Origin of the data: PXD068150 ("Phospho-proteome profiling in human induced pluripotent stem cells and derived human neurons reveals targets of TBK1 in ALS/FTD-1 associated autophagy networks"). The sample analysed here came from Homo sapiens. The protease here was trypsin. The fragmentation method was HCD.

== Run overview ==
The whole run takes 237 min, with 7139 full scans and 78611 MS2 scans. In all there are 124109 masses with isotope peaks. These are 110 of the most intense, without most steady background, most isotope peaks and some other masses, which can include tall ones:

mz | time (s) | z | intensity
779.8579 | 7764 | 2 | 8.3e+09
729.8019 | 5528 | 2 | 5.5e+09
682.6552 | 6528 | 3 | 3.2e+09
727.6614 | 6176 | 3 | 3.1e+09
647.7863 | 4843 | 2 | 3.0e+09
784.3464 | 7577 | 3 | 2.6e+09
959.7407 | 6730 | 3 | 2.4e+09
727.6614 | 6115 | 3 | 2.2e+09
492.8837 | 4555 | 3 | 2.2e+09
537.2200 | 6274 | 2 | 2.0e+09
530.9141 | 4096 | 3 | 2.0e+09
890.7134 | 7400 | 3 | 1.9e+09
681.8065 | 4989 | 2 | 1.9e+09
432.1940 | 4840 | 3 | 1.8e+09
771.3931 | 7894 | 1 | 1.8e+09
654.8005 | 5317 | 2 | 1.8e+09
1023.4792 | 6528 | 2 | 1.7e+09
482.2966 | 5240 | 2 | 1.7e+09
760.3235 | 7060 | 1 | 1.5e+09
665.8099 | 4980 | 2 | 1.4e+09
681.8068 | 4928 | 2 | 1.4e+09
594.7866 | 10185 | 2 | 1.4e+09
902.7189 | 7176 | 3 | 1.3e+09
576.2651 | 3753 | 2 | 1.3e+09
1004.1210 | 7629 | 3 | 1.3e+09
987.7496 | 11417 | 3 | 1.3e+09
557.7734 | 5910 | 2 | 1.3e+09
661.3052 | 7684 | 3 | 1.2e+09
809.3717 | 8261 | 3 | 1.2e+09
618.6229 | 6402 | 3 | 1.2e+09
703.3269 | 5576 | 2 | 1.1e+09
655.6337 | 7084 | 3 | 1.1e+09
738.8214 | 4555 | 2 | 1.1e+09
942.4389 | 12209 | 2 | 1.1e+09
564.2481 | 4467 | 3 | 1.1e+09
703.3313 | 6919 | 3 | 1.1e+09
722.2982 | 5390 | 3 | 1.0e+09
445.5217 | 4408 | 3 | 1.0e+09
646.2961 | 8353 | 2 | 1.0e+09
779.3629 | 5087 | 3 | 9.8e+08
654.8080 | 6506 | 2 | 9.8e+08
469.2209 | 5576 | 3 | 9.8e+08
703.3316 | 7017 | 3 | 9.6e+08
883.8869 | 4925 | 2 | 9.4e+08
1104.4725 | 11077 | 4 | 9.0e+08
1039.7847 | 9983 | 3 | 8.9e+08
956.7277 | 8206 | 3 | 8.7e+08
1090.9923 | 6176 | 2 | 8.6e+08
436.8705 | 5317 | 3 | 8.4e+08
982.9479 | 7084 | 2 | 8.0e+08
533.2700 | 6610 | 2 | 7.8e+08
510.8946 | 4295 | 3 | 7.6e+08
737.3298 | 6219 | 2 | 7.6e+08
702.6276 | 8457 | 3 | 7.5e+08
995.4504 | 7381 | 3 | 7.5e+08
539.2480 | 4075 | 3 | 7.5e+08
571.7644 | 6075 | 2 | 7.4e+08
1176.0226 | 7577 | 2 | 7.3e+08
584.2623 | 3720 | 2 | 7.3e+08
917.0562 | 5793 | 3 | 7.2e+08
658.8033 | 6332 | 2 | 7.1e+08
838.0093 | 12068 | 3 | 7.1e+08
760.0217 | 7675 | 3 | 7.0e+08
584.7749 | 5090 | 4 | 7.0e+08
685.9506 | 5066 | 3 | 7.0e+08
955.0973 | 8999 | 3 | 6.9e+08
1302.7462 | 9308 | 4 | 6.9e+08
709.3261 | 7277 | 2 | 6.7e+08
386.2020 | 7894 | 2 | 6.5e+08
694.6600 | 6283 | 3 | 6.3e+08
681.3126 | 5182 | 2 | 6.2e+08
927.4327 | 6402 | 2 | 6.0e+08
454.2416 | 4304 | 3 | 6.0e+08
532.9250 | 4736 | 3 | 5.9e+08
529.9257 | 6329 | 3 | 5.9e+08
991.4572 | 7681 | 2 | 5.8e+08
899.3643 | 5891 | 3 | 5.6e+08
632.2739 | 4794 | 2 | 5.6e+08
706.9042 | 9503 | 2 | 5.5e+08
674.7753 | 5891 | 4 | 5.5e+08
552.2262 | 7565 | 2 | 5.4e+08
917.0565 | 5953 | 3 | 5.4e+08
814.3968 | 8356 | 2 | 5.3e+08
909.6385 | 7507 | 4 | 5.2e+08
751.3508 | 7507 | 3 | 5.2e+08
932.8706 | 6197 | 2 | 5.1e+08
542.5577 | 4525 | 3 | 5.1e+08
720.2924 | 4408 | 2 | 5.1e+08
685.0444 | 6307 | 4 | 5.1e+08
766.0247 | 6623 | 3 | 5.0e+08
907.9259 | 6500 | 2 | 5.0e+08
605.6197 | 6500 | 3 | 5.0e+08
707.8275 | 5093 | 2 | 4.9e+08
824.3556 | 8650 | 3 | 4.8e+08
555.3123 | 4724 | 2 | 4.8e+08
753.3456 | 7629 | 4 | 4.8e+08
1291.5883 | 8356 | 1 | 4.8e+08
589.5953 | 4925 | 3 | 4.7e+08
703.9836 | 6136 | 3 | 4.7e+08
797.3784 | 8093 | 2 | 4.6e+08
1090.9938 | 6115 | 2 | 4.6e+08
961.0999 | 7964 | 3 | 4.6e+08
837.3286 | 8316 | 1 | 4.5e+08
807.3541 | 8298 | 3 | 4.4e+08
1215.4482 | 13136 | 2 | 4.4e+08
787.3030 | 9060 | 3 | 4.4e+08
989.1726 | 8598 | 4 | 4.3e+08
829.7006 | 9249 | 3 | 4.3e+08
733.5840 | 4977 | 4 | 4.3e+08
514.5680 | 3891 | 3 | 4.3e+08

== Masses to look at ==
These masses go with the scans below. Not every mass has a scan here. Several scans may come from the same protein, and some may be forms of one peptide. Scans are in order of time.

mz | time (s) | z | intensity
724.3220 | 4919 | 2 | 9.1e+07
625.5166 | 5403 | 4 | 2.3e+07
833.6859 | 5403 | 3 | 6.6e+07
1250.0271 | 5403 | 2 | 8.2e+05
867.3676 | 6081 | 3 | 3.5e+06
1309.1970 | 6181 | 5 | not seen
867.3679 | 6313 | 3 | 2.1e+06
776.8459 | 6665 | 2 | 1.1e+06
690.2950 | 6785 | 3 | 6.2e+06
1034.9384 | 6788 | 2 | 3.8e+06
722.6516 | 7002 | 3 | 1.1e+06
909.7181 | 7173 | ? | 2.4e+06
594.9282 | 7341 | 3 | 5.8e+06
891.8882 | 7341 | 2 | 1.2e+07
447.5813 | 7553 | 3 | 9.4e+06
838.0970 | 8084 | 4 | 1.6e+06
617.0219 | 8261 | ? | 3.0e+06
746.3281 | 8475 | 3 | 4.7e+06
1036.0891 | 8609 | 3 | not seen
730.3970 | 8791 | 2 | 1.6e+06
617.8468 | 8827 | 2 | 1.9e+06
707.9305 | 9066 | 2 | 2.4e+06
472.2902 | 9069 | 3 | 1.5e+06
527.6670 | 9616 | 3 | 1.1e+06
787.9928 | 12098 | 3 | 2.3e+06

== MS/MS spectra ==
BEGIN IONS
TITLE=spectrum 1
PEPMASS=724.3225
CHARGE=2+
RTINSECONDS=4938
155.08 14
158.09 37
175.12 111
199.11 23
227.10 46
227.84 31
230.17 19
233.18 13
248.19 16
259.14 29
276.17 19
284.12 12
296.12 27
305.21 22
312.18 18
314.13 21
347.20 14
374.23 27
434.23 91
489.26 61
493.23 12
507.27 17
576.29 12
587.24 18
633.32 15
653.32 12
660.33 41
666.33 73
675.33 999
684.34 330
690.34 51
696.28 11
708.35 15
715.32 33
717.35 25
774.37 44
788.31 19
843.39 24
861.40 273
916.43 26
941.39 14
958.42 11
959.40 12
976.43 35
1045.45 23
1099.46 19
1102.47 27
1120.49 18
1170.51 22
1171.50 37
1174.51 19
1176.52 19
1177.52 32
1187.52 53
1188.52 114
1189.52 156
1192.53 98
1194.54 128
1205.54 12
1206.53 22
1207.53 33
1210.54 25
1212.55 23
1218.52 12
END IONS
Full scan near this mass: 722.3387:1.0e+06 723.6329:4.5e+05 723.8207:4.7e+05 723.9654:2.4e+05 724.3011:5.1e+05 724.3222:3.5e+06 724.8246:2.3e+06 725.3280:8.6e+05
Ranked matches:
1. [TMTpro]-S[Phospho]DSGGPESATR - very strong, 99%
Protein: Sal-like protein 1 (SALL1, Q9NSC2)
Interpreted peaks:
GP internal 155.08
y1-NH3 158.09
y1 175.12
PE-CO internal 199.11
PE internal 227.10
y2-NH3 259.14
y2 276.17
GPE internal 284.12
PES-H2O internal 296.12
whole tag 305.21
PES internal 314.13
y3 347.20
y4 434.23
b2-H3PO4 489.26
b3-H3PO4 576.29
b2 587.24
b4-H3PO4 633.32
y6 660.33
precursor-H3PO4^2 675.33
b5-H3PO4 690.34
precursor-H2O^2 715.32
y7 717.35
y8 774.37
b5 788.31
y9-H2O 843.39
y9 861.40
b7-H3PO4 916.43
y10-H2O 958.42
y10-NH3 959.40
y10 976.43

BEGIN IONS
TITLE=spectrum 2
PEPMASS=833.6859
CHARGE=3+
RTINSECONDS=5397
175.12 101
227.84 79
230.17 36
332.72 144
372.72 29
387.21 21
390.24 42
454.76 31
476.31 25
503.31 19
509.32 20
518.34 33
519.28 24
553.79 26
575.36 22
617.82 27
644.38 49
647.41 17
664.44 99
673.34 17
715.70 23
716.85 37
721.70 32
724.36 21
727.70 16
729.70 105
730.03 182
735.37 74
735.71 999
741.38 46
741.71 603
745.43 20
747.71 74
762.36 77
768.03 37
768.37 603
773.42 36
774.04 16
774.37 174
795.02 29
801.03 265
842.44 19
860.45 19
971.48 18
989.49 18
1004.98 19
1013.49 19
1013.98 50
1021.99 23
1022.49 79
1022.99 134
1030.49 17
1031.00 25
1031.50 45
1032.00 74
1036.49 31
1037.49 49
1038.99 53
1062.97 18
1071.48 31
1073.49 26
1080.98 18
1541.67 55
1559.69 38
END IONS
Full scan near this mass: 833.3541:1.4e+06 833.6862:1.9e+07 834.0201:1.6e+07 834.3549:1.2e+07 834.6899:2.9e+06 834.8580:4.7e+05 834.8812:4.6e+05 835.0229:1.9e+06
Ranked matches:
1. [TMTpro]-GRGS[Phospho]ES[Phospho]EQS[Phospho]EEDGK[TMTpro]R - strong, 95%
Protein: AP-3 complex subunit beta-2 (AP3B2, Q13367)
Interpreted peaks:
y1 175.12
y3^2 332.72
b5-H3PO4^2 387.21
y4^2 390.24
y5^2 454.76
b2 518.34
y6^2 519.28
y7-H3PO4^2 553.79
b3 575.36
y8-H3PO4^2 617.82
b4-H3PO4 644.38
y3-NH3 647.41
y3 664.44
b5-H3PO4 773.42
precursor-H3PO4^3 801.03

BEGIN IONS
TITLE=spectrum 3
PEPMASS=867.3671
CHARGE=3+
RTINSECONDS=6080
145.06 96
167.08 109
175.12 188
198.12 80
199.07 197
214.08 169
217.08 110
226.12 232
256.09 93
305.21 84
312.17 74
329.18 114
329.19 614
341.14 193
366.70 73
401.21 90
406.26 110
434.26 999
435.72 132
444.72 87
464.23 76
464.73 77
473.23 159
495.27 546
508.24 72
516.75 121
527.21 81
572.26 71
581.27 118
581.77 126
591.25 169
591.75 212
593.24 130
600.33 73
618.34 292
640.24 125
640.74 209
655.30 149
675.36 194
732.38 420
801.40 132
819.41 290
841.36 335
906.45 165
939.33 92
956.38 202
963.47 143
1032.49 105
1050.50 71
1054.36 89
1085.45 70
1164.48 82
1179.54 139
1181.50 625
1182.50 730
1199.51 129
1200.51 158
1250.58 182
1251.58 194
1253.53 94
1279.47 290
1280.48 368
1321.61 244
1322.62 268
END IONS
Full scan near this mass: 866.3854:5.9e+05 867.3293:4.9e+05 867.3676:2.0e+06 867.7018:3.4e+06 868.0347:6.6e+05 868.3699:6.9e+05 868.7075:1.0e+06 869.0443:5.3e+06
Ranked matches:
1. [TMTpro]-EPSGGSSGSEAAPQDGEC[Carbamidomethyl]PS[Phospho]PGR - very strong, 99%
Protein: Paired mesoderm homeobox protein 2 (PRRX2, Q99811)
Interpreted peaks:
SG internal 145.06
y1 175.12
PQ-CO internal 198.12
SE-H2O internal 199.07
SE internal 217.08
PQ internal 226.12
whole tag 305.21
y3-NH3 312.17
y3 329.19
PQD internal 341.14
a1 406.26
b1 434.26
y5-H3PO4 495.27
PQDGE internal 527.21
y11-H3PO4^2 591.25
y11-H3PO4^2 iso1 591.75
y5 593.24
b3-H2O 600.33
b3 618.34
y11^2 640.24
y6-H3PO4 655.30
b4 675.36
b5 732.38
b6-H2O 801.40
b6 819.41
y8-H3PO4 841.36
b7 906.45
y8 939.33
y9-H3PO4 956.38
b8 963.47
b9-H2O 1032.49
b9 1050.50
y9 1054.36
b10 1179.54
y11-H3PO4 1181.50
y11-H3PO4 iso1 1182.50
b11 1250.58
b11 iso1 1251.58
y11 1279.47
y11 iso1 1280.48
b12 1321.61
b12 iso1 1322.62

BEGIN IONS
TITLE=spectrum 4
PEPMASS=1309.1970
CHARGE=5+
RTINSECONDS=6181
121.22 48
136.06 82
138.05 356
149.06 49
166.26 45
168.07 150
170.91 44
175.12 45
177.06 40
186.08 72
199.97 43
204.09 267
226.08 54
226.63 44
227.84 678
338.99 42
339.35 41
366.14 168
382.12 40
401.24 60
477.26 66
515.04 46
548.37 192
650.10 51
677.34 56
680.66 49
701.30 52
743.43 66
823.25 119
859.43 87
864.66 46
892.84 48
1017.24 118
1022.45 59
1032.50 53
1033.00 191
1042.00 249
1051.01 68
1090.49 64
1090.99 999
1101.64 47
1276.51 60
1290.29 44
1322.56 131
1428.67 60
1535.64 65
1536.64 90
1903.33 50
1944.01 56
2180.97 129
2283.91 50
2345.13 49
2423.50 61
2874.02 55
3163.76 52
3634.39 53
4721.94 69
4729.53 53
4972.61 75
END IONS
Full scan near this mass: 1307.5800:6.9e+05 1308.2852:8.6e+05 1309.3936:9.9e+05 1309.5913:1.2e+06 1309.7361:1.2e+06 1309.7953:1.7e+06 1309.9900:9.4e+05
Ranked matches: no confident match

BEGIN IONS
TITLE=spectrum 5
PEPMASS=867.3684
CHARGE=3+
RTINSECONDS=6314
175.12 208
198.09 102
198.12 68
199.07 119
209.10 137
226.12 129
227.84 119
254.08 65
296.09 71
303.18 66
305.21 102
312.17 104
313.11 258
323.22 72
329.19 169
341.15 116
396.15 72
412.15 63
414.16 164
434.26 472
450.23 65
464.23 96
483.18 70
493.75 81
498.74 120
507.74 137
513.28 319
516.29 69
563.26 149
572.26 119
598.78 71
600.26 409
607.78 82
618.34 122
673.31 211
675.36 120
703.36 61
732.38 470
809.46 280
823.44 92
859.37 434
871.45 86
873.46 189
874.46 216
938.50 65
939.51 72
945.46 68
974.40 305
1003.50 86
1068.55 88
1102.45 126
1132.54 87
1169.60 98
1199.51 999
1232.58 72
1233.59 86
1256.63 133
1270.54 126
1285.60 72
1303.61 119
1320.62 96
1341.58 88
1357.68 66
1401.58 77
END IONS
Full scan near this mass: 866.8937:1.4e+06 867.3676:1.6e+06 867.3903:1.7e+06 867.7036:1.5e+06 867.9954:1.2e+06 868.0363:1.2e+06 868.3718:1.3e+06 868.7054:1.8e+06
Ranked matches:
1. [TMTpro]-EPSGGS[Phospho]SGSEAAPQDGEC[Carbamidomethyl]PSPGR - weak, 50%
2. [TMTpro]-EPSGGSS[Phospho]GSEAAPQDGEC[Carbamidomethyl]PSPGR - very weak, 35%
3. [TMTpro]-EPSGGSSGS[Phospho]EAAPQDGEC[Carbamidomethyl]PSPGR - very weak, 10%
Protein: Paired mesoderm homeobox protein 2 (PRRX2, Q99811)
Interpreted peaks (top candidate):
y1 175.12
PQ-CO internal 198.12
PQ internal 226.12
whole tag 305.21
y3-NH3 312.17
y3 329.19
PQD internal 341.15
b1 434.26
y5 513.28
y11^2 600.26
b3 618.34
y6 673.31
b4 675.36
b5 732.38
y8 859.37
b8-H3PO4 945.46
y9 974.40
y10 1102.45
y11 1199.51
b11-H3PO4 1232.58
b11-H3PO4 iso1 1233.59
y12 1270.54
b12-H3PO4 1303.61
y13 1341.58
b12 1401.58

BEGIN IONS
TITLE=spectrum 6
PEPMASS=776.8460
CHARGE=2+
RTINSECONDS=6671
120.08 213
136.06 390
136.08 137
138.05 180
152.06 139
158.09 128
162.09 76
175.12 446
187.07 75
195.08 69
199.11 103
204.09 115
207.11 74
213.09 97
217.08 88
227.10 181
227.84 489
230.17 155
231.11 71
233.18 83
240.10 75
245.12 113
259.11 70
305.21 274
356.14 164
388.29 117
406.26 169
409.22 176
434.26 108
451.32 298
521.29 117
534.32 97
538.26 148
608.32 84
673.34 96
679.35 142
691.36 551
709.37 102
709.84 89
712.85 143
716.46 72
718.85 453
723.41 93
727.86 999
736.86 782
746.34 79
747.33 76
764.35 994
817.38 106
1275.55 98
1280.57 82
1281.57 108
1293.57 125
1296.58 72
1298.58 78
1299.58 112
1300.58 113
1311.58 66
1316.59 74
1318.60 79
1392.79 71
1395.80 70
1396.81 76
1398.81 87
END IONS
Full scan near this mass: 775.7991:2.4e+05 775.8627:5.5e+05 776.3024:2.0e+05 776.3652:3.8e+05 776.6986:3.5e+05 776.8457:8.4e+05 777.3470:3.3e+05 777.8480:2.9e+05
Ranked matches:
1. [TMTpro]-ESST[Phospho]PEEFSR - strong, 95%
Protein: Citron Rho-interacting kinase (CIT, O14578)
Interpreted peaks:
immonium F 120.08
y1-NH3 158.09
y1 175.12
y2-NH3 245.12
whole tag 305.21
PEE internal 356.14
a1 406.26
y3 409.22
b1 434.26
b2 521.29
y4 538.26
b3 608.32
b4-H3PO4 691.36
precursor-H3PO4^2 727.86
y6-H2O 746.34
y6-NH3 747.33
y6 764.35

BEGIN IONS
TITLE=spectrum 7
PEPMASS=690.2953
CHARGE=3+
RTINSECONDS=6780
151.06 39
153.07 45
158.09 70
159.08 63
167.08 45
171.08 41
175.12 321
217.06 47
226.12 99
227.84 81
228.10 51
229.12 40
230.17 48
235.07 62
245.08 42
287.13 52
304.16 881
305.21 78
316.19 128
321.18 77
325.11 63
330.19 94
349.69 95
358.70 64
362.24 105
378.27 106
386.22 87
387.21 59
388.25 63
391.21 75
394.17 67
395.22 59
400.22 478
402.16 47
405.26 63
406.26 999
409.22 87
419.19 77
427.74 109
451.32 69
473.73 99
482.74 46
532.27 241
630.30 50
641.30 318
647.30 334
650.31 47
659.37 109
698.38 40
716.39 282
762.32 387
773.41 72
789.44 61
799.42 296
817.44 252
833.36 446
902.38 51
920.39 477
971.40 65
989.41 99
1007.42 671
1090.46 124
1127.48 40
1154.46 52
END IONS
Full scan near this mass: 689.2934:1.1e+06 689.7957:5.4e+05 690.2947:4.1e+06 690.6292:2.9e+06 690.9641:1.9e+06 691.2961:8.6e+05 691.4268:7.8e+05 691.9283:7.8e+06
Ranked matches:
1. [TMTpro]-TPS[Phospho]SGTM[Oxidation]SSADDLDER - weak, 60%
2. [TMTpro]-TPSS[Phospho]GTM[Oxidation]SSADDLDER - very weak, 35%
Protein: Rho GTPase-activating protein 29 (ARHGAP29, Q52LW3)
Interpreted peaks (top candidate):
y1-NH3 158.09
GT internal 159.08
y1 175.12
M[Oxidation]S-H2O internal 217.06
DL internal 229.12
M[Oxidation]S internal 235.07
DE internal 245.08
y2-NH3 287.13
y2 304.16
whole tag 305.21
a1 378.27
y3-NH3 402.16
b1 406.26
y3 419.19
y4 532.27
y5 647.30
b4-H3PO4 659.37
b5-H3PO4 716.39
y6 762.32
b6-H3PO4 817.44
y7 833.36
y8-H2O 902.38
y8 920.39
y9-H2O 989.41
y9 1007.42
y10-CH4SO 1090.46
y10 1154.46

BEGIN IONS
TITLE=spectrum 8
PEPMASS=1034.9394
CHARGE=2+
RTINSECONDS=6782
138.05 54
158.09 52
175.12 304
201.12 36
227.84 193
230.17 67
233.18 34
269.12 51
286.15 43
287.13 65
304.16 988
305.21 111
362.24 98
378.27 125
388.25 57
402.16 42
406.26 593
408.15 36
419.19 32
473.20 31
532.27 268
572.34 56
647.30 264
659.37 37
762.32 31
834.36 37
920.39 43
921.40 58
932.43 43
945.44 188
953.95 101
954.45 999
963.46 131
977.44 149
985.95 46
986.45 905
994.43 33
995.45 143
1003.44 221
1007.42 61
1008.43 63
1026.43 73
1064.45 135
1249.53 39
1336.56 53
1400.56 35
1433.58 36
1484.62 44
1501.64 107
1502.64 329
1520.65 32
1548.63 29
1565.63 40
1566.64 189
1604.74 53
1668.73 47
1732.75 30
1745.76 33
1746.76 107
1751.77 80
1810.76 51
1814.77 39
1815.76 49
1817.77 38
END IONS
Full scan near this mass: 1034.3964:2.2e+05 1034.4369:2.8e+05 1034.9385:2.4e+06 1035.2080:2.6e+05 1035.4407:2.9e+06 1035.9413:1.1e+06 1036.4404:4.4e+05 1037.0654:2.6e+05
Ranked matches:
1. [TMTpro]-TPS[Phospho]SGTM[Oxidation]SSADDLDER - weak, 60%
2. [TMTpro]-TPSS[Phospho]GTM[Oxidation]SSADDLDER - very weak, 30%
3. [TMTpro]-TPSSGT[Phospho]M[Oxidation]SSADDLDER - very weak, 10%
Protein: Rho GTPase-activating protein 29 (ARHGAP29, Q52LW3)
Interpreted peaks (top candidate):
y1-NH3 158.09
y1 175.12
y2-H2O 286.15
y2-NH3 287.13
y2 304.16
whole tag 305.21
a1 378.27
y3-NH3 402.16
b1 406.26
y3 419.19
y4 532.27
b3-H3PO4 572.34
y5 647.30
b4-H3PO4 659.37
y6 762.32
y8 920.39
precursor-H3PO4^2 985.95
y9 1007.42
y9 iso1 1008.43
precursor-NH3^2 1026.43
y15-H3PO4 1565.63

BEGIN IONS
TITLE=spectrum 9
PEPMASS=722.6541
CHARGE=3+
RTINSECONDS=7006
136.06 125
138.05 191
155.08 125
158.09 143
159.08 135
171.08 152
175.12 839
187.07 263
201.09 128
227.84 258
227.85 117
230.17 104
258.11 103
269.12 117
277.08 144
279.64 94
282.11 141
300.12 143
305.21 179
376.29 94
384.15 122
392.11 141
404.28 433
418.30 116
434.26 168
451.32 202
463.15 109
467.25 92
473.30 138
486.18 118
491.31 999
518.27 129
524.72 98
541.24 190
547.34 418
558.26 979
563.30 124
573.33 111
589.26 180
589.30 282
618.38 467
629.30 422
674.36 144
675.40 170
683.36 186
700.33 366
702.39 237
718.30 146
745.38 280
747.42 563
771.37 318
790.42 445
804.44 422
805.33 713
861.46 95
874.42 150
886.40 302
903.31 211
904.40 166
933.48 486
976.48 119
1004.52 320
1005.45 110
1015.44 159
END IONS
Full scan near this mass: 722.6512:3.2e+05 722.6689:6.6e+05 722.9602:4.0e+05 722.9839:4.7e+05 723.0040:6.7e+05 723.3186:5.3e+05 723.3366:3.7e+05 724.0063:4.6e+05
Ranked matches:
1. [TMTpro]-VSPSDADSTVSEES[Phospho]SER - weak, 55%
2. [TMTpro]-VSPSDADSTVSEESS[Phospho]ER - weak, 40%
Protein: UPF0606 protein KIAA1549 (KIAA1549, Q9HCM3)
Interpreted peaks (top candidate):
y1-NH3 158.09
y1 175.12
PSD-H2O internal 282.11
PSD internal 300.12
whole tag 305.21
a1 376.29
b1 404.28
b2-H2O 473.30
PSDAD internal 486.18
b2 491.31
y5-H3PO4 589.26
b4 675.40
y6-H3PO4 718.30
b5 790.42
y7-H3PO4 805.33
b6 861.46
y7 903.31
y8-H3PO4 904.40
b7 976.48
y9-H3PO4 1005.45

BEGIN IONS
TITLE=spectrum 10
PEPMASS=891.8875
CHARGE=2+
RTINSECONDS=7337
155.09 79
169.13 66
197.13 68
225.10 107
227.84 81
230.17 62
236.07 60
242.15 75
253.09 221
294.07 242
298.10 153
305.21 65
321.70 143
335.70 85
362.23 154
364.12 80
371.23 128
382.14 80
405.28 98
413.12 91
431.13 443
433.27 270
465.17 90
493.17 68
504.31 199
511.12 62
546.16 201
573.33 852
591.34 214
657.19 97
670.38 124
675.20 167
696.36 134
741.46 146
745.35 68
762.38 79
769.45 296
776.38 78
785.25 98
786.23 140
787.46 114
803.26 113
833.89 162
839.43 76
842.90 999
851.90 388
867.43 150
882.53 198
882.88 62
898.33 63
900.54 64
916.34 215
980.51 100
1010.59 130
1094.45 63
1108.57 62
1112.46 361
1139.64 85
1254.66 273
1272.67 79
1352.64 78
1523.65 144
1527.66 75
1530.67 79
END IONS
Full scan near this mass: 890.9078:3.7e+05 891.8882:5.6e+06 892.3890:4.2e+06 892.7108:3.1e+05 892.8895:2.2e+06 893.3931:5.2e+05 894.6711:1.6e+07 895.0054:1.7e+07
Ranked matches:
1. [TMTpro]-GAAS[Phospho]PVLQEDHC[Carbamidomethyl]D - very strong, 99%
Protein: Junction-mediating and -regulatory protein (JMY, Q8N9B5)
Interpreted peaks:
PV-CO internal 169.13
PV internal 197.13
DH-CO internal 225.10
LQ internal 242.15
DH internal 253.09
y2 294.07
HC[Carbamidomethyl] internal 298.10
whole tag 305.21
b1 362.23
S[Phospho]PV internal 364.12
EDH internal 382.14
a2 405.28
y3-H2O 413.12
y3 431.13
b2 433.27
b3 504.31
y4 546.16
b4-H3PO4 573.33
y5-H2O 657.19
b5-H3PO4 670.38
y5 675.20
b11-H3PO4^2 696.36
b11^2 745.35
b6-H3PO4 769.45
b12-H3PO4^2 776.38
y6-H2O 785.25
y6-NH3 786.23
y6 803.26
a6 839.43
precursor-H3PO4^2 842.90
b6 867.43
b7-H3PO4 882.53
precursor-H2O^2 882.88
y7-H2O 898.33
y7 916.34
b7 980.51
b8-H3PO4 1010.59
y9-H2O 1094.45
b8 1108.57
y9 1112.46
b9-H3PO4 1139.64
b10-H3PO4 1254.66
b10 1352.64

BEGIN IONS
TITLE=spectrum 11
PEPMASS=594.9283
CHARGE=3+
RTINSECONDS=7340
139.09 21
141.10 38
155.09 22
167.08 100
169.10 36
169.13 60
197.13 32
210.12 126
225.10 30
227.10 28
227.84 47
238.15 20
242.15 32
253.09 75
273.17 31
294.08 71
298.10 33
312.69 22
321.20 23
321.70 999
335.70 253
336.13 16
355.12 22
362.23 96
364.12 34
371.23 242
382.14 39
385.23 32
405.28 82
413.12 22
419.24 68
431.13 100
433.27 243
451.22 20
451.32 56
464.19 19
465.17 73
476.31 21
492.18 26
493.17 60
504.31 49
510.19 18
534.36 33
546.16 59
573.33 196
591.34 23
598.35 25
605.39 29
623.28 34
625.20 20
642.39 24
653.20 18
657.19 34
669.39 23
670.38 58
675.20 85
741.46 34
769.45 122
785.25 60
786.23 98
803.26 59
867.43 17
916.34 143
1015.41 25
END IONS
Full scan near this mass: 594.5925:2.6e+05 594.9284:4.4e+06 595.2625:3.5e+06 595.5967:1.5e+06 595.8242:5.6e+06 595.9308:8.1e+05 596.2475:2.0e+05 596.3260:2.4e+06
The same neutral mass as scan 10, at another charge and at about the same time. The peaks in common include scan 10's b3, b6, y2, y3, y4, y5, y6 and y7.
Ranked matches:
1. [TMTpro]-GAAS[Phospho]PVLQEDHC[Carbamidomethyl]D - very strong, 99%
Protein: Junction-mediating and -regulatory protein (JMY, Q8N9B5)
Interpreted peaks:
y2 294.08
b1 362.23
S[Phospho]PV internal 364.12
EDH internal 382.14
a2 405.28
y3-H2O 413.12
y3 431.13
b2 433.27
a3 476.31
b3 504.31
QEDH internal 510.19
y4 546.16
b4-H3PO4 573.33
y5-H2O 657.19
b5-H3PO4 670.38
y5 675.20
b6-H3PO4 769.45
y6-H2O 785.25
y6-NH3 786.23
y6 803.26
b6 867.43
y7 916.34
y8 1015.41

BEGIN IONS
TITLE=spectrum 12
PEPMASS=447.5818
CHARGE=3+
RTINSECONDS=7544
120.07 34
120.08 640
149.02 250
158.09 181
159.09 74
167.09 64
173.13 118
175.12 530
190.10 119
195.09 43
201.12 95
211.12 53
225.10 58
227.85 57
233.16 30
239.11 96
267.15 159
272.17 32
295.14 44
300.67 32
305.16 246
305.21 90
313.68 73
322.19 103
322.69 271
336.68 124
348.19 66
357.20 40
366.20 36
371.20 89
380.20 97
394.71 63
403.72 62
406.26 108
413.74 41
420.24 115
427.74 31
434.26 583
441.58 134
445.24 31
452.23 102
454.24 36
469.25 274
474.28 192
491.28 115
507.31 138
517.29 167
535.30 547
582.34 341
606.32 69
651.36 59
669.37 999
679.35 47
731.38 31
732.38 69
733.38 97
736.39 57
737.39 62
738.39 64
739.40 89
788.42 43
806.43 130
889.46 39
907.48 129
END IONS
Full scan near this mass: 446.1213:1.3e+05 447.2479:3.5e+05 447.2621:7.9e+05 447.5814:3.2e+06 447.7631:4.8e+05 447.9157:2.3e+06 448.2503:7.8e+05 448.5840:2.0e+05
Ranked matches:
1. [TMTpro]-ETHSLFFR - very strong, 99%
Protein: Dolichyl-diphosphooligosaccharide--protein glycosyltransferase 48 kDa subunit (DDOST, P39656)
Interpreted peaks:
immonium F 120.08
y1-NH3 158.09
SL-CO internal 173.13
y1 175.12
SL internal 201.12
TH-CO internal 211.12
HS internal 225.10
TH internal 239.11
FF-CO internal 267.15
FF internal 295.14
y2-NH3 305.16
whole tag 305.21
y2 322.19
b3^2 336.68
SLF internal 348.19
b4-H2O^2 371.20
b4^2 380.20
y6-H2O^2 394.71
y6^2 403.72
a1 406.26
b5-H2O^2 427.74
b1 434.26
precursor-H2O^3 441.58
y7-H2O^2 445.24
y3-NH3 452.23
y7^2 454.24
y3 469.25
a2 507.31
b2-H2O 517.29
b2 535.30
y4 582.34
y5-H2O 651.36
y5 669.37
y6-H2O 788.42
y6 806.43
y7-H2O 889.46
y7 907.48

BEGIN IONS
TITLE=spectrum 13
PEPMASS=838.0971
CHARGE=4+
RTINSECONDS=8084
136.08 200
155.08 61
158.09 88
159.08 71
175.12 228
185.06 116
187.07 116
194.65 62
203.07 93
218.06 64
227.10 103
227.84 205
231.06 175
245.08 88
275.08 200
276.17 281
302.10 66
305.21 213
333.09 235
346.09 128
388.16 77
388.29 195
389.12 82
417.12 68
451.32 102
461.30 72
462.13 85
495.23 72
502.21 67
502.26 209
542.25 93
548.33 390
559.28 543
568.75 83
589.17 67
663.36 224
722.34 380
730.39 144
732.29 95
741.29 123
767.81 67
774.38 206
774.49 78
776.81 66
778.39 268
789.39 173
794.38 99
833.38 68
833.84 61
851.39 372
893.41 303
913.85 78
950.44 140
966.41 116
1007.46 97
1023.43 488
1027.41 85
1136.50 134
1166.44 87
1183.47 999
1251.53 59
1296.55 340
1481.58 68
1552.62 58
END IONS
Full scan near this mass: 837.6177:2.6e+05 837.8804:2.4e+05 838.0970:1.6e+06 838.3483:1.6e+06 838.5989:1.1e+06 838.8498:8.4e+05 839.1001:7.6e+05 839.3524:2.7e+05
Ranked matches:
1. DK[TMTpro]DDDGGEDDDANC[Carbamidomethyl]NLIC[Carbamidomethyl]GDEYGPETR - weak, 60%
2. K[TMTpro]DDDDGGEDDDANC[Carbamidomethyl]NLIC[Carbamidomethyl]GDEYGPETR - weak, 40%
Protein: ATP-dependent RNA helicase A (DHX9, Q08211), if the peptide is right
Interpreted peaks (top candidate):
immonium Y 136.08
GP internal 155.08
y1-NH3 158.09
GE-CO internal 159.08
y1 175.12
GE internal 187.07
DD-CO internal 203.07
C[Carbamidomethyl]G internal 218.06
PE internal 227.10
DD internal 231.06
ED internal 245.08
NC[Carbamidomethyl] internal 275.08
y2 276.17
GED internal 302.10
whole tag 305.21
C[Carbamidomethyl]GD internal 333.09
DDD internal 346.09
C[Carbamidomethyl]NL internal 388.16
NC[Carbamidomethyl]N internal 389.12
GEDD internal 417.12
C[Carbamidomethyl]GDE internal 462.13
b7-H2O^2 495.23
NC[Carbamidomethyl]NL internal 502.21
y4 502.26
y5-NH3 542.25
b2 548.33
y5 559.28
b8^2 568.75
b3 663.36
y6 722.34
b11-H2O^2 732.29
b11^2 741.29
b12-H2O^2 767.81
b12^2 776.81
b4 778.39
y7-H2O 833.38
b13^2 833.84
y7 851.39
b5 893.41
b14^2 913.85
b6 950.44
y8 966.41
b7 1007.46
y9 1023.43
b16^2 1027.41
b8 1136.50
y10-NH3 1166.44
y10 1183.47
b9 1251.53
y11 1296.55
b11 1481.58
b12 1552.62

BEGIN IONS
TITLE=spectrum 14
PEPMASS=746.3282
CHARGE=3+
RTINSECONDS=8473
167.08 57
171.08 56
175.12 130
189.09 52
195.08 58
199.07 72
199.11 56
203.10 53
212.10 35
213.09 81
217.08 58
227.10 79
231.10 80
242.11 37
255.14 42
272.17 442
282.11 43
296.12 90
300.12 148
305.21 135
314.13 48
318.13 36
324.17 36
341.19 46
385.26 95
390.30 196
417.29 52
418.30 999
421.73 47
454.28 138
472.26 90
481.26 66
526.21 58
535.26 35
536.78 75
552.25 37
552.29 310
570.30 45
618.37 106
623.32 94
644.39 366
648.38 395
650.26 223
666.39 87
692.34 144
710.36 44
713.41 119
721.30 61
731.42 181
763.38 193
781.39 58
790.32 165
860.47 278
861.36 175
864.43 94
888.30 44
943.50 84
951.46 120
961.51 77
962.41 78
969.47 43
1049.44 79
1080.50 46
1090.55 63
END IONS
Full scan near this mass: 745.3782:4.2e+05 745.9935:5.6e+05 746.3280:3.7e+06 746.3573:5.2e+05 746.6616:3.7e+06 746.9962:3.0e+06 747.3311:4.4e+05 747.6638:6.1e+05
Ranked matches:
1. [TMTpro]-IPESETESTAS[Phospho]APNS[Phospho]PR - strong, 90%
2. [TMTpro]-IPESETEST[Phospho]ASAPNS[Phospho]PR - very weak, 5%
Protein: Son of sevenless homolog 1 (SOS1, Q07889)
Interpreted peaks (top candidate):
ST-H2O internal 171.08
y1 175.12
ST internal 189.09
ES-H2O internal 199.07
PE-CO internal 199.11
ET-CO internal 203.10
PN internal 212.10
ET-H2O internal 213.09
ES internal 217.08
PE internal 227.10
ET internal 231.10
y2-NH3 255.14
y2 272.17
PES-H2O internal 296.12
SET-H2O internal 300.12
whole tag 305.21
PES internal 314.13
SET internal 318.13
y3-H3PO4 341.19
a1 390.30
b1 418.30
y5-H3PO4 552.29
y6-H3PO4 623.32
b3 644.39
y5 650.26
b4-H2O 713.41
y6 721.30
b4 731.42
y7-H3PO4 790.32
b5 860.47
y8-H3PO4 861.36
y7 888.30
b6-H2O 943.50
b6 961.51
y9-H3PO4 962.41
y10-H3PO4 1049.44
b7 1090.55

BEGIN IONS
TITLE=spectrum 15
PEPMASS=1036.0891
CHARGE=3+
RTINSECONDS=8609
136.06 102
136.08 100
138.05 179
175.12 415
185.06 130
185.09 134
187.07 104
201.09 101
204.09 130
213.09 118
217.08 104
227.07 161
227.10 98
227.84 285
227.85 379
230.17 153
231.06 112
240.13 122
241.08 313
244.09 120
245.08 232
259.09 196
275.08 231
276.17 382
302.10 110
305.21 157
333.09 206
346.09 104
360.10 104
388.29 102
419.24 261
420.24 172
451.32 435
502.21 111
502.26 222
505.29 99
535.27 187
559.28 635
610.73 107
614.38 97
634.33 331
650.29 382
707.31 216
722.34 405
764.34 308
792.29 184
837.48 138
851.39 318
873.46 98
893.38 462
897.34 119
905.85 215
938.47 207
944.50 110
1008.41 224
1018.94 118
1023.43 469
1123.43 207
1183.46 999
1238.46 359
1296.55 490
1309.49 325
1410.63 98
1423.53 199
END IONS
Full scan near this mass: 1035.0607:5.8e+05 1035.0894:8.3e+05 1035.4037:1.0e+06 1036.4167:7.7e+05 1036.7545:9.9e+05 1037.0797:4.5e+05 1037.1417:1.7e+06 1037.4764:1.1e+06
Ranked matches:
1. [TMTpro]-DDDGGEDDDANC[Carbamidomethyl]NLIC[Carbamidomethyl]GDEYGPETR - very strong, 99%
Protein: ATP-dependent RNA helicase A (DHX9, Q08211)
Interpreted peaks:
immonium Y 136.08
y1 175.12
GE internal 187.07
ED-CO internal 217.08
ED-H2O internal 227.07
PE internal 227.10
DD internal 231.06
GGE internal 244.09
ED internal 245.08
NC[Carbamidomethyl] internal 275.08
y2 276.17
GED internal 302.10
whole tag 305.21
C[Carbamidomethyl]GD internal 333.09
DDD internal 346.09
EDD internal 360.10
b1 420.24
NC[Carbamidomethyl]NL internal 502.21
y4 502.26
b2 535.27
y5 559.28
b3 650.29
b4 707.31
y6 722.34
b5 764.34
y7 851.39
b6 893.38
b7 1008.41
y9 1023.43
b8 1123.43
y10 1183.46
b9 1238.46
y11 1296.55
b10 1309.49
b11 1423.53

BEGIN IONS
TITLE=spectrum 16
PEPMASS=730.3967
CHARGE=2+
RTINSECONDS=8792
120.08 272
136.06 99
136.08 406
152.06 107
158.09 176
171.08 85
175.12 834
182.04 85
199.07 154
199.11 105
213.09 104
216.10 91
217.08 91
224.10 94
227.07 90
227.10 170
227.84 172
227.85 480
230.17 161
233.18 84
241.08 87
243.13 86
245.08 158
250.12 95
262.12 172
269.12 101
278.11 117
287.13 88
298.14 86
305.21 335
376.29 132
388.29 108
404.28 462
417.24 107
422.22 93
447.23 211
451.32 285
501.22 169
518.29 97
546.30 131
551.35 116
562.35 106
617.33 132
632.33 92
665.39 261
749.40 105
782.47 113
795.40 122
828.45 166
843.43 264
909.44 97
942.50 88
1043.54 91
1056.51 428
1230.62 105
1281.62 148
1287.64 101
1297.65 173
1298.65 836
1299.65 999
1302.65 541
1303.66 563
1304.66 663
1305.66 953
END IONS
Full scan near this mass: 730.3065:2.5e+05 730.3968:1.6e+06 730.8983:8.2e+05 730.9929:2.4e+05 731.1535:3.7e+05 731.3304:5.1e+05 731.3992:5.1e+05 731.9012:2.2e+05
Ranked matches:
1. [TMTpro]-VFNYNTLER - very strong, 99%
Protein: Coatomer subunit beta' (COPB2, P35606)
Interpreted peaks:
immonium F 120.08
immonium Y 136.08
y1-NH3 158.09
y1 175.12
y2-NH3 287.13
whole tag 305.21
a1 376.29
b1 404.28
y3 417.24
y4 518.29
b2 551.35
y5 632.33
b3 665.39
y6 795.40
b4 828.45
y7 909.44
b5 942.50
b6 1043.54
y8 1056.51

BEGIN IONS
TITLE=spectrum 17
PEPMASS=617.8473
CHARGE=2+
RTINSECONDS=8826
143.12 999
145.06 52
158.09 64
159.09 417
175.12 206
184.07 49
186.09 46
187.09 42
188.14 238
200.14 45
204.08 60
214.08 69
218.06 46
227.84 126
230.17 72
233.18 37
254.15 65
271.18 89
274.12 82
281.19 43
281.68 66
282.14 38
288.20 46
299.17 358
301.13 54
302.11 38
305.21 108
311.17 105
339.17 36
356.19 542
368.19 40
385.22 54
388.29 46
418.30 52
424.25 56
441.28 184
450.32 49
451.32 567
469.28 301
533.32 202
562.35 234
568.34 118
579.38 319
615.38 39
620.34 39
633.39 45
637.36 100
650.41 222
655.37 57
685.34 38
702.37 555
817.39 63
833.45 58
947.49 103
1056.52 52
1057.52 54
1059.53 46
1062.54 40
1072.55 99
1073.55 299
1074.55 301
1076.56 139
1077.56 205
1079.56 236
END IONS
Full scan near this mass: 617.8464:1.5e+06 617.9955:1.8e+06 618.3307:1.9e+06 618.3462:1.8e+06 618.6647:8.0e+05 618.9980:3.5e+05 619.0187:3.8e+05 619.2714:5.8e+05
Ranked matches:
1. [TMTpro]-IDWNNIR - very strong, 99%
Protein: Citron Rho-interacting kinase (CIT, O14578)
Interpreted peaks:
y1-NH3 158.09
immonium W 159.09
y1 175.12
y2-NH3 271.18
y2 288.20
whole tag 305.21
y3-NH3 385.22
b1 418.30
b2 533.32
y5-NH3 685.34
y5 702.37
y6 817.39
b4 833.45
b5 947.49

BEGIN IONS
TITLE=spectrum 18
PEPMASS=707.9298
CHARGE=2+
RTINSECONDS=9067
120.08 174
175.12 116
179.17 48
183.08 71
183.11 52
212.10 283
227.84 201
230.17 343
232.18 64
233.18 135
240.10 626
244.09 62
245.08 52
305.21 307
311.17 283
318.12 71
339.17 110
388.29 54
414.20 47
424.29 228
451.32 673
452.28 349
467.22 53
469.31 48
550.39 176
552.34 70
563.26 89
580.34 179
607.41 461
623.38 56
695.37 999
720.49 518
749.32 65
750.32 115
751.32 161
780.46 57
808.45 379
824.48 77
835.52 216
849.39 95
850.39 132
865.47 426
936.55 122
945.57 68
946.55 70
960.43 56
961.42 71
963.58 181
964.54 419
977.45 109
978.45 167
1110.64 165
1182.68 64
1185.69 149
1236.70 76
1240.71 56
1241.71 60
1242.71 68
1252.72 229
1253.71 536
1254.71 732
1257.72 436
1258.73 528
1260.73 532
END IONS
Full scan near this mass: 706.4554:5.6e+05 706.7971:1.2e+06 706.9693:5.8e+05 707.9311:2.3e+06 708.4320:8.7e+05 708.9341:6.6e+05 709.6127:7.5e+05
Ranked matches:
1. [TMTpro]-FQDLGVK[TMTpro] - very strong, 99%
Protein: Septin-9 (SEPTIN9, Q9UHD8)
Interpreted peaks:
immonium F 120.08
QD internal 244.09
whole tag 305.21
QDLG internal 414.20
a1 424.29
y1 451.32
b1 452.28
y2 550.39
a2 552.34
b2 580.34
y3 607.41
b3 695.37
y4 720.49
a4 780.46
b4 808.45
y5 835.52
b5 865.47
a6 936.55
y6-H2O 945.57
y6-NH3 946.55
y6 963.58
b6 964.54

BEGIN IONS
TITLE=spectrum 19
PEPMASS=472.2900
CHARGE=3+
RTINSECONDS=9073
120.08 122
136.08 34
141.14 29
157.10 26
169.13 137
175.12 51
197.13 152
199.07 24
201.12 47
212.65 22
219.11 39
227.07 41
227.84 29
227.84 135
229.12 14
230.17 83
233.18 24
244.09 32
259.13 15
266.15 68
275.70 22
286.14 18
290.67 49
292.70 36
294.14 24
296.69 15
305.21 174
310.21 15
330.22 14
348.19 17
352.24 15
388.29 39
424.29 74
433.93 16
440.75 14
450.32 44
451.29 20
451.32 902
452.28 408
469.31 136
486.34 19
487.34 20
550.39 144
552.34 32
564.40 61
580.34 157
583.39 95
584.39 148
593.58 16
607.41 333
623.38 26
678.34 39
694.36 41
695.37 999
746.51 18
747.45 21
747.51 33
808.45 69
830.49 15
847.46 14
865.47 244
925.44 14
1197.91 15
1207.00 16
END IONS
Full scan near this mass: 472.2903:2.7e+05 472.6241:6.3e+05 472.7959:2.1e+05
The same neutral mass as scan 18, in a different charge state and at about the same time. The peaks in common include that scan's b1, b2, b3, b4, b5, y1, y2 and y3.
Ranked matches:
1. [TMTpro]-FQDLGVK[TMTpro] - very strong, 99%
Protein: Septin-9 (SEPTIN9, Q9UHD8)
Interpreted peaks:
immonium F 120.08
GV internal 157.10
DL-CO internal 201.12
DL internal 229.12
QD internal 244.09
y2^2 275.70
DLG internal 286.14
whole tag 305.21
a1 424.29
y1 451.32
b1 452.28
y2 550.39
a2 552.34
b2 580.34
y3 607.41
b3-NH3 678.34
b3 695.37
b4 808.45
b5-H2O 847.46
b5 865.47

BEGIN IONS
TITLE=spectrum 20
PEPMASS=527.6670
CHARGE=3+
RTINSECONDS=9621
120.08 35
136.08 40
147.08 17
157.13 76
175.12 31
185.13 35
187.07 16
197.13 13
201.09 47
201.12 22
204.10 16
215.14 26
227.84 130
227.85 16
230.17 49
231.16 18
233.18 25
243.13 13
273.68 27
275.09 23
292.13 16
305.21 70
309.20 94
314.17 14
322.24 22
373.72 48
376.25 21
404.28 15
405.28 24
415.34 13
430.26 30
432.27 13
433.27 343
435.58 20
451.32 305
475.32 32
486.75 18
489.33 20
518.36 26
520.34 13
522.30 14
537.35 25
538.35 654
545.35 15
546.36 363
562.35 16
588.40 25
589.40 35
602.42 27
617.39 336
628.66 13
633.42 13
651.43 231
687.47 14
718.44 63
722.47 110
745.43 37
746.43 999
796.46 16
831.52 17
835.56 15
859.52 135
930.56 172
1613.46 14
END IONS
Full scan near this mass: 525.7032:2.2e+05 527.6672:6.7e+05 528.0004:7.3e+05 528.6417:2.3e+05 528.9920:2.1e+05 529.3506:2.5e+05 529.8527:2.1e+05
Ranked matches:
1. [TMTpro]-QLAELAISK[TMTpro] - very strong, 99%
Protein: Coatomer subunit beta' (COPB2, P35606)
Interpreted peaks:
LA-CO internal 157.13
LA internal 185.13
AE internal 201.09
IS internal 201.12
EL-CO internal 215.14
EL internal 243.13
whole tag 305.21
LAE internal 314.17
a1 405.28
b1 433.27
y1 451.32
a2 518.36
y2-H2O 520.34
y2 538.35
b2 546.36
a3 589.40
b3 617.39
y3-H2O 633.42
y3 651.43
a4 718.44
y4 722.47
b4 746.43
a5 831.52
y5 835.56
b5 859.52
b6 930.56

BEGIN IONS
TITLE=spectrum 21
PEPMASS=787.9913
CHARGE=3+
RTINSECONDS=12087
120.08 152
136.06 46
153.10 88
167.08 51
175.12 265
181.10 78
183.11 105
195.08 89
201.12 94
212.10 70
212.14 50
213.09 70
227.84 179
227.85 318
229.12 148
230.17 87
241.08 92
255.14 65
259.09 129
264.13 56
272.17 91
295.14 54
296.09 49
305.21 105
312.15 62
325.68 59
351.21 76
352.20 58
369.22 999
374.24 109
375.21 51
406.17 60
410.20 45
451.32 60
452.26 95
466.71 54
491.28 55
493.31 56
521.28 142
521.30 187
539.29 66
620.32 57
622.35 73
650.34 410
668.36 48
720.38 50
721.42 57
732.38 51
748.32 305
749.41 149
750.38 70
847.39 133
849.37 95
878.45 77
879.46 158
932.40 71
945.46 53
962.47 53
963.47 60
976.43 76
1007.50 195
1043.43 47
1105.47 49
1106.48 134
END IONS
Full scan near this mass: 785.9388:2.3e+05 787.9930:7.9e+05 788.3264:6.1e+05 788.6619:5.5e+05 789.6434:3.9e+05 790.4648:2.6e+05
Ranked matches:
1. [TMTpro]-S[Phospho]FEVEEVET[Phospho]PNST[Phospho]PPR - strong, 95%
Protein: Septin-9 (SEPTIN9, Q9UHD8)
Interpreted peaks:
immonium F 120.08
y1 175.12
EV-CO internal 201.12
PN internal 212.10
EV internal 229.12
EE-H2O internal 241.08
y2-NH3 255.14
EE internal 259.09
y2 272.17
whole tag 305.21
y3-H2O 351.21
y3-NH3 352.20
y3 369.22
y4-H3PO4 452.26
b2-H3PO4 521.30
y5-H3PO4 539.29
b3-H3PO4 650.34
b3 748.32
b4-H3PO4 749.41
y7-H3PO4 750.38
b4 847.39
b5-H3PO4 878.45
b5 976.43
b6-H3PO4 1007.50
b6 1105.47

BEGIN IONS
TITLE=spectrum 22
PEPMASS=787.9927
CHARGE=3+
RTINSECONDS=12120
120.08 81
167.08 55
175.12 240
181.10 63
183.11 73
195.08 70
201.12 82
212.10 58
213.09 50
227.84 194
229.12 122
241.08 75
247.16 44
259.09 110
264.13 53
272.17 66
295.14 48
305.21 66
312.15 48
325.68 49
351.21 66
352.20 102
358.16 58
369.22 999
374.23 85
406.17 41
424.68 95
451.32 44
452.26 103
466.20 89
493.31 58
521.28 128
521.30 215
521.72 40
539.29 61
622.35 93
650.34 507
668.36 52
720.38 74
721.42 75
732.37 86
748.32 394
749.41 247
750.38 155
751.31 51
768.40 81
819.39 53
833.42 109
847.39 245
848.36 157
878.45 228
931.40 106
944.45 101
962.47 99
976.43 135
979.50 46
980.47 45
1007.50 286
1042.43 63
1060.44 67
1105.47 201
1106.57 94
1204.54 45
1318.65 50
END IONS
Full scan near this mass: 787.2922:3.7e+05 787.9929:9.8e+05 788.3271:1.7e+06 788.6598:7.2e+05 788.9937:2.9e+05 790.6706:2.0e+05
Same precursor as scan 21. The peaks in common include that scan's b3, b4, b5, b6, y1, y2 and y3.
Ranked matches:
1. [TMTpro]-S[Phospho]FEVEEVET[Phospho]PNST[Phospho]PPR - strong, 95%
Protein: Septin-9 (SEPTIN9, Q9UHD8)
Interpreted peaks:
immonium F 120.08
y1 175.12
EV-CO internal 201.12
PN internal 212.10
EV internal 229.12
EE-H2O internal 241.08
EE internal 259.09
y2 272.17
whole tag 305.21
y3-H2O 351.21
y3-NH3 352.20
EVE internal 358.16
y3 369.22
y7^2 424.68
y4-H3PO4 452.26
y8-H3PO4^2 466.20
b2-H3PO4 521.30
y5-H3PO4 539.29
b3-H3PO4 650.34
b3 748.32
b4-H3PO4 749.41
y7-H3PO4 750.38
y6 751.31
a4 819.39
b4 847.39
y7 848.36
b5-H3PO4 878.45
y8-H3PO4 931.40
b5 976.43
b6-H3PO4 1007.50
y9-H3PO4 1060.44
b6 1105.47
b7-H3PO4 1106.57
b7 1204.54

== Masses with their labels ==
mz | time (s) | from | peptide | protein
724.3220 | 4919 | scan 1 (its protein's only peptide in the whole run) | [TMTpro]-S[Phospho]DSGGPESATR | SALL1 (rests on one peptide)
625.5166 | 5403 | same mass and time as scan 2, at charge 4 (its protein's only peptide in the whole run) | [TMTpro]-GRGS[Phospho]ES[Phospho]EQS[Phospho]EEDGK[TMTpro]R | AP3B2 (rests on one peptide)
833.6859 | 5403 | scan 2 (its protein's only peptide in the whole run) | [TMTpro]-GRGS[Phospho]ES[Phospho]EQS[Phospho]EEDGK[TMTpro]R | AP3B2 (rests on one peptide)
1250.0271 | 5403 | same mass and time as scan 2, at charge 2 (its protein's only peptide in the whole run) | [TMTpro]-GRGS[Phospho]ES[Phospho]EQS[Phospho]EEDGK[TMTpro]R | AP3B2 (rests on one peptide)
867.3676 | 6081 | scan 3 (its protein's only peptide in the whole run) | [TMTpro]-EPSGGSSGSEAAPQDGEC[Carbamidomethyl]PS[Phospho]PGR | PRRX2 (rests on one peptide)
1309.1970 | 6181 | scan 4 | unknown | -
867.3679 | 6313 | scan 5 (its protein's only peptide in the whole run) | [TMTpro]-EPSGGS[Phospho]SGSEAAPQDGEC[Carbamidomethyl]PSPGR (site uncertain) | PRRX2 (rests on one peptide)
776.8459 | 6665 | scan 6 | [TMTpro]-ESST[Phospho]PEEFSR | CIT
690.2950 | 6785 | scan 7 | [TMTpro]-TPS[Phospho]SGTM[Oxidation]SSADDLDER (site uncertain) | ARHGAP29
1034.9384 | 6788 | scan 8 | [TMTpro]-TPS[Phospho]SGTM[Oxidation]SSADDLDER (site uncertain) | ARHGAP29
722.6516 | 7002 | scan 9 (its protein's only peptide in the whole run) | [TMTpro]-VSPSDADSTVSEES[Phospho]SER (site uncertain) | KIAA1549 (rests on one peptide)
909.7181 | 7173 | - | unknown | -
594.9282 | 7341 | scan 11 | [TMTpro]-GAAS[Phospho]PVLQEDHC[Carbamidomethyl]D | JMY
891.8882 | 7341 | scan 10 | [TMTpro]-GAAS[Phospho]PVLQEDHC[Carbamidomethyl]D | JMY
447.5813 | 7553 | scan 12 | [TMTpro]-ETHSLFFR | DDOST
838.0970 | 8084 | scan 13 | DK[TMTpro]DDDGGEDDDANC[Carbamidomethyl]NLIC[Carbamidomethyl]GDEYGPETR (uncertain) | DHX9, if the peptide is right
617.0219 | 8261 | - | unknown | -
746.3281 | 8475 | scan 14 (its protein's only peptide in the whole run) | [TMTpro]-IPESETESTAS[Phospho]APNS[Phospho]PR (site uncertain) | SOS1 (rests on one peptide)
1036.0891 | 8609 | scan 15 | [TMTpro]-DDDGGEDDDANC[Carbamidomethyl]NLIC[Carbamidomethyl]GDEYGPETR | DHX9
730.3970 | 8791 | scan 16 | [TMTpro]-VFNYNTLER | COPB2
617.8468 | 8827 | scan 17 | [TMTpro]-IDWNNIR | CIT
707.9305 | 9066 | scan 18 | [TMTpro]-FQDLGVK[TMTpro] | SEPTIN9
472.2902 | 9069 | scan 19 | [TMTpro]-FQDLGVK[TMTpro] | SEPTIN9
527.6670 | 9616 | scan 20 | [TMTpro]-QLAELAISK[TMTpro] | COPB2
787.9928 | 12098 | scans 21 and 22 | [TMTpro]-S[Phospho]FEVEEVET[Phospho]PNST[Phospho]PPR | SEPTIN9

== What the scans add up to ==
- Scans 6 and 17: 2 peptides of Citron Rho-interacting kinase (CIT, O14578). These scans cover residues 363-369 and 1342-1351 of its 2027 residues.
- Scans 16 and 20: 2 peptides of Coatomer subunit beta' (COPB2, P35606). These scans cover residues 83-91 and 672-680 of its 906 residues.
- Scans 18, 19, 21 and 22: 2 peptides of Septin-9 (SEPTIN9, Q9UHD8). These scans cover residues 30-45 and 63-69 of its 586 residues.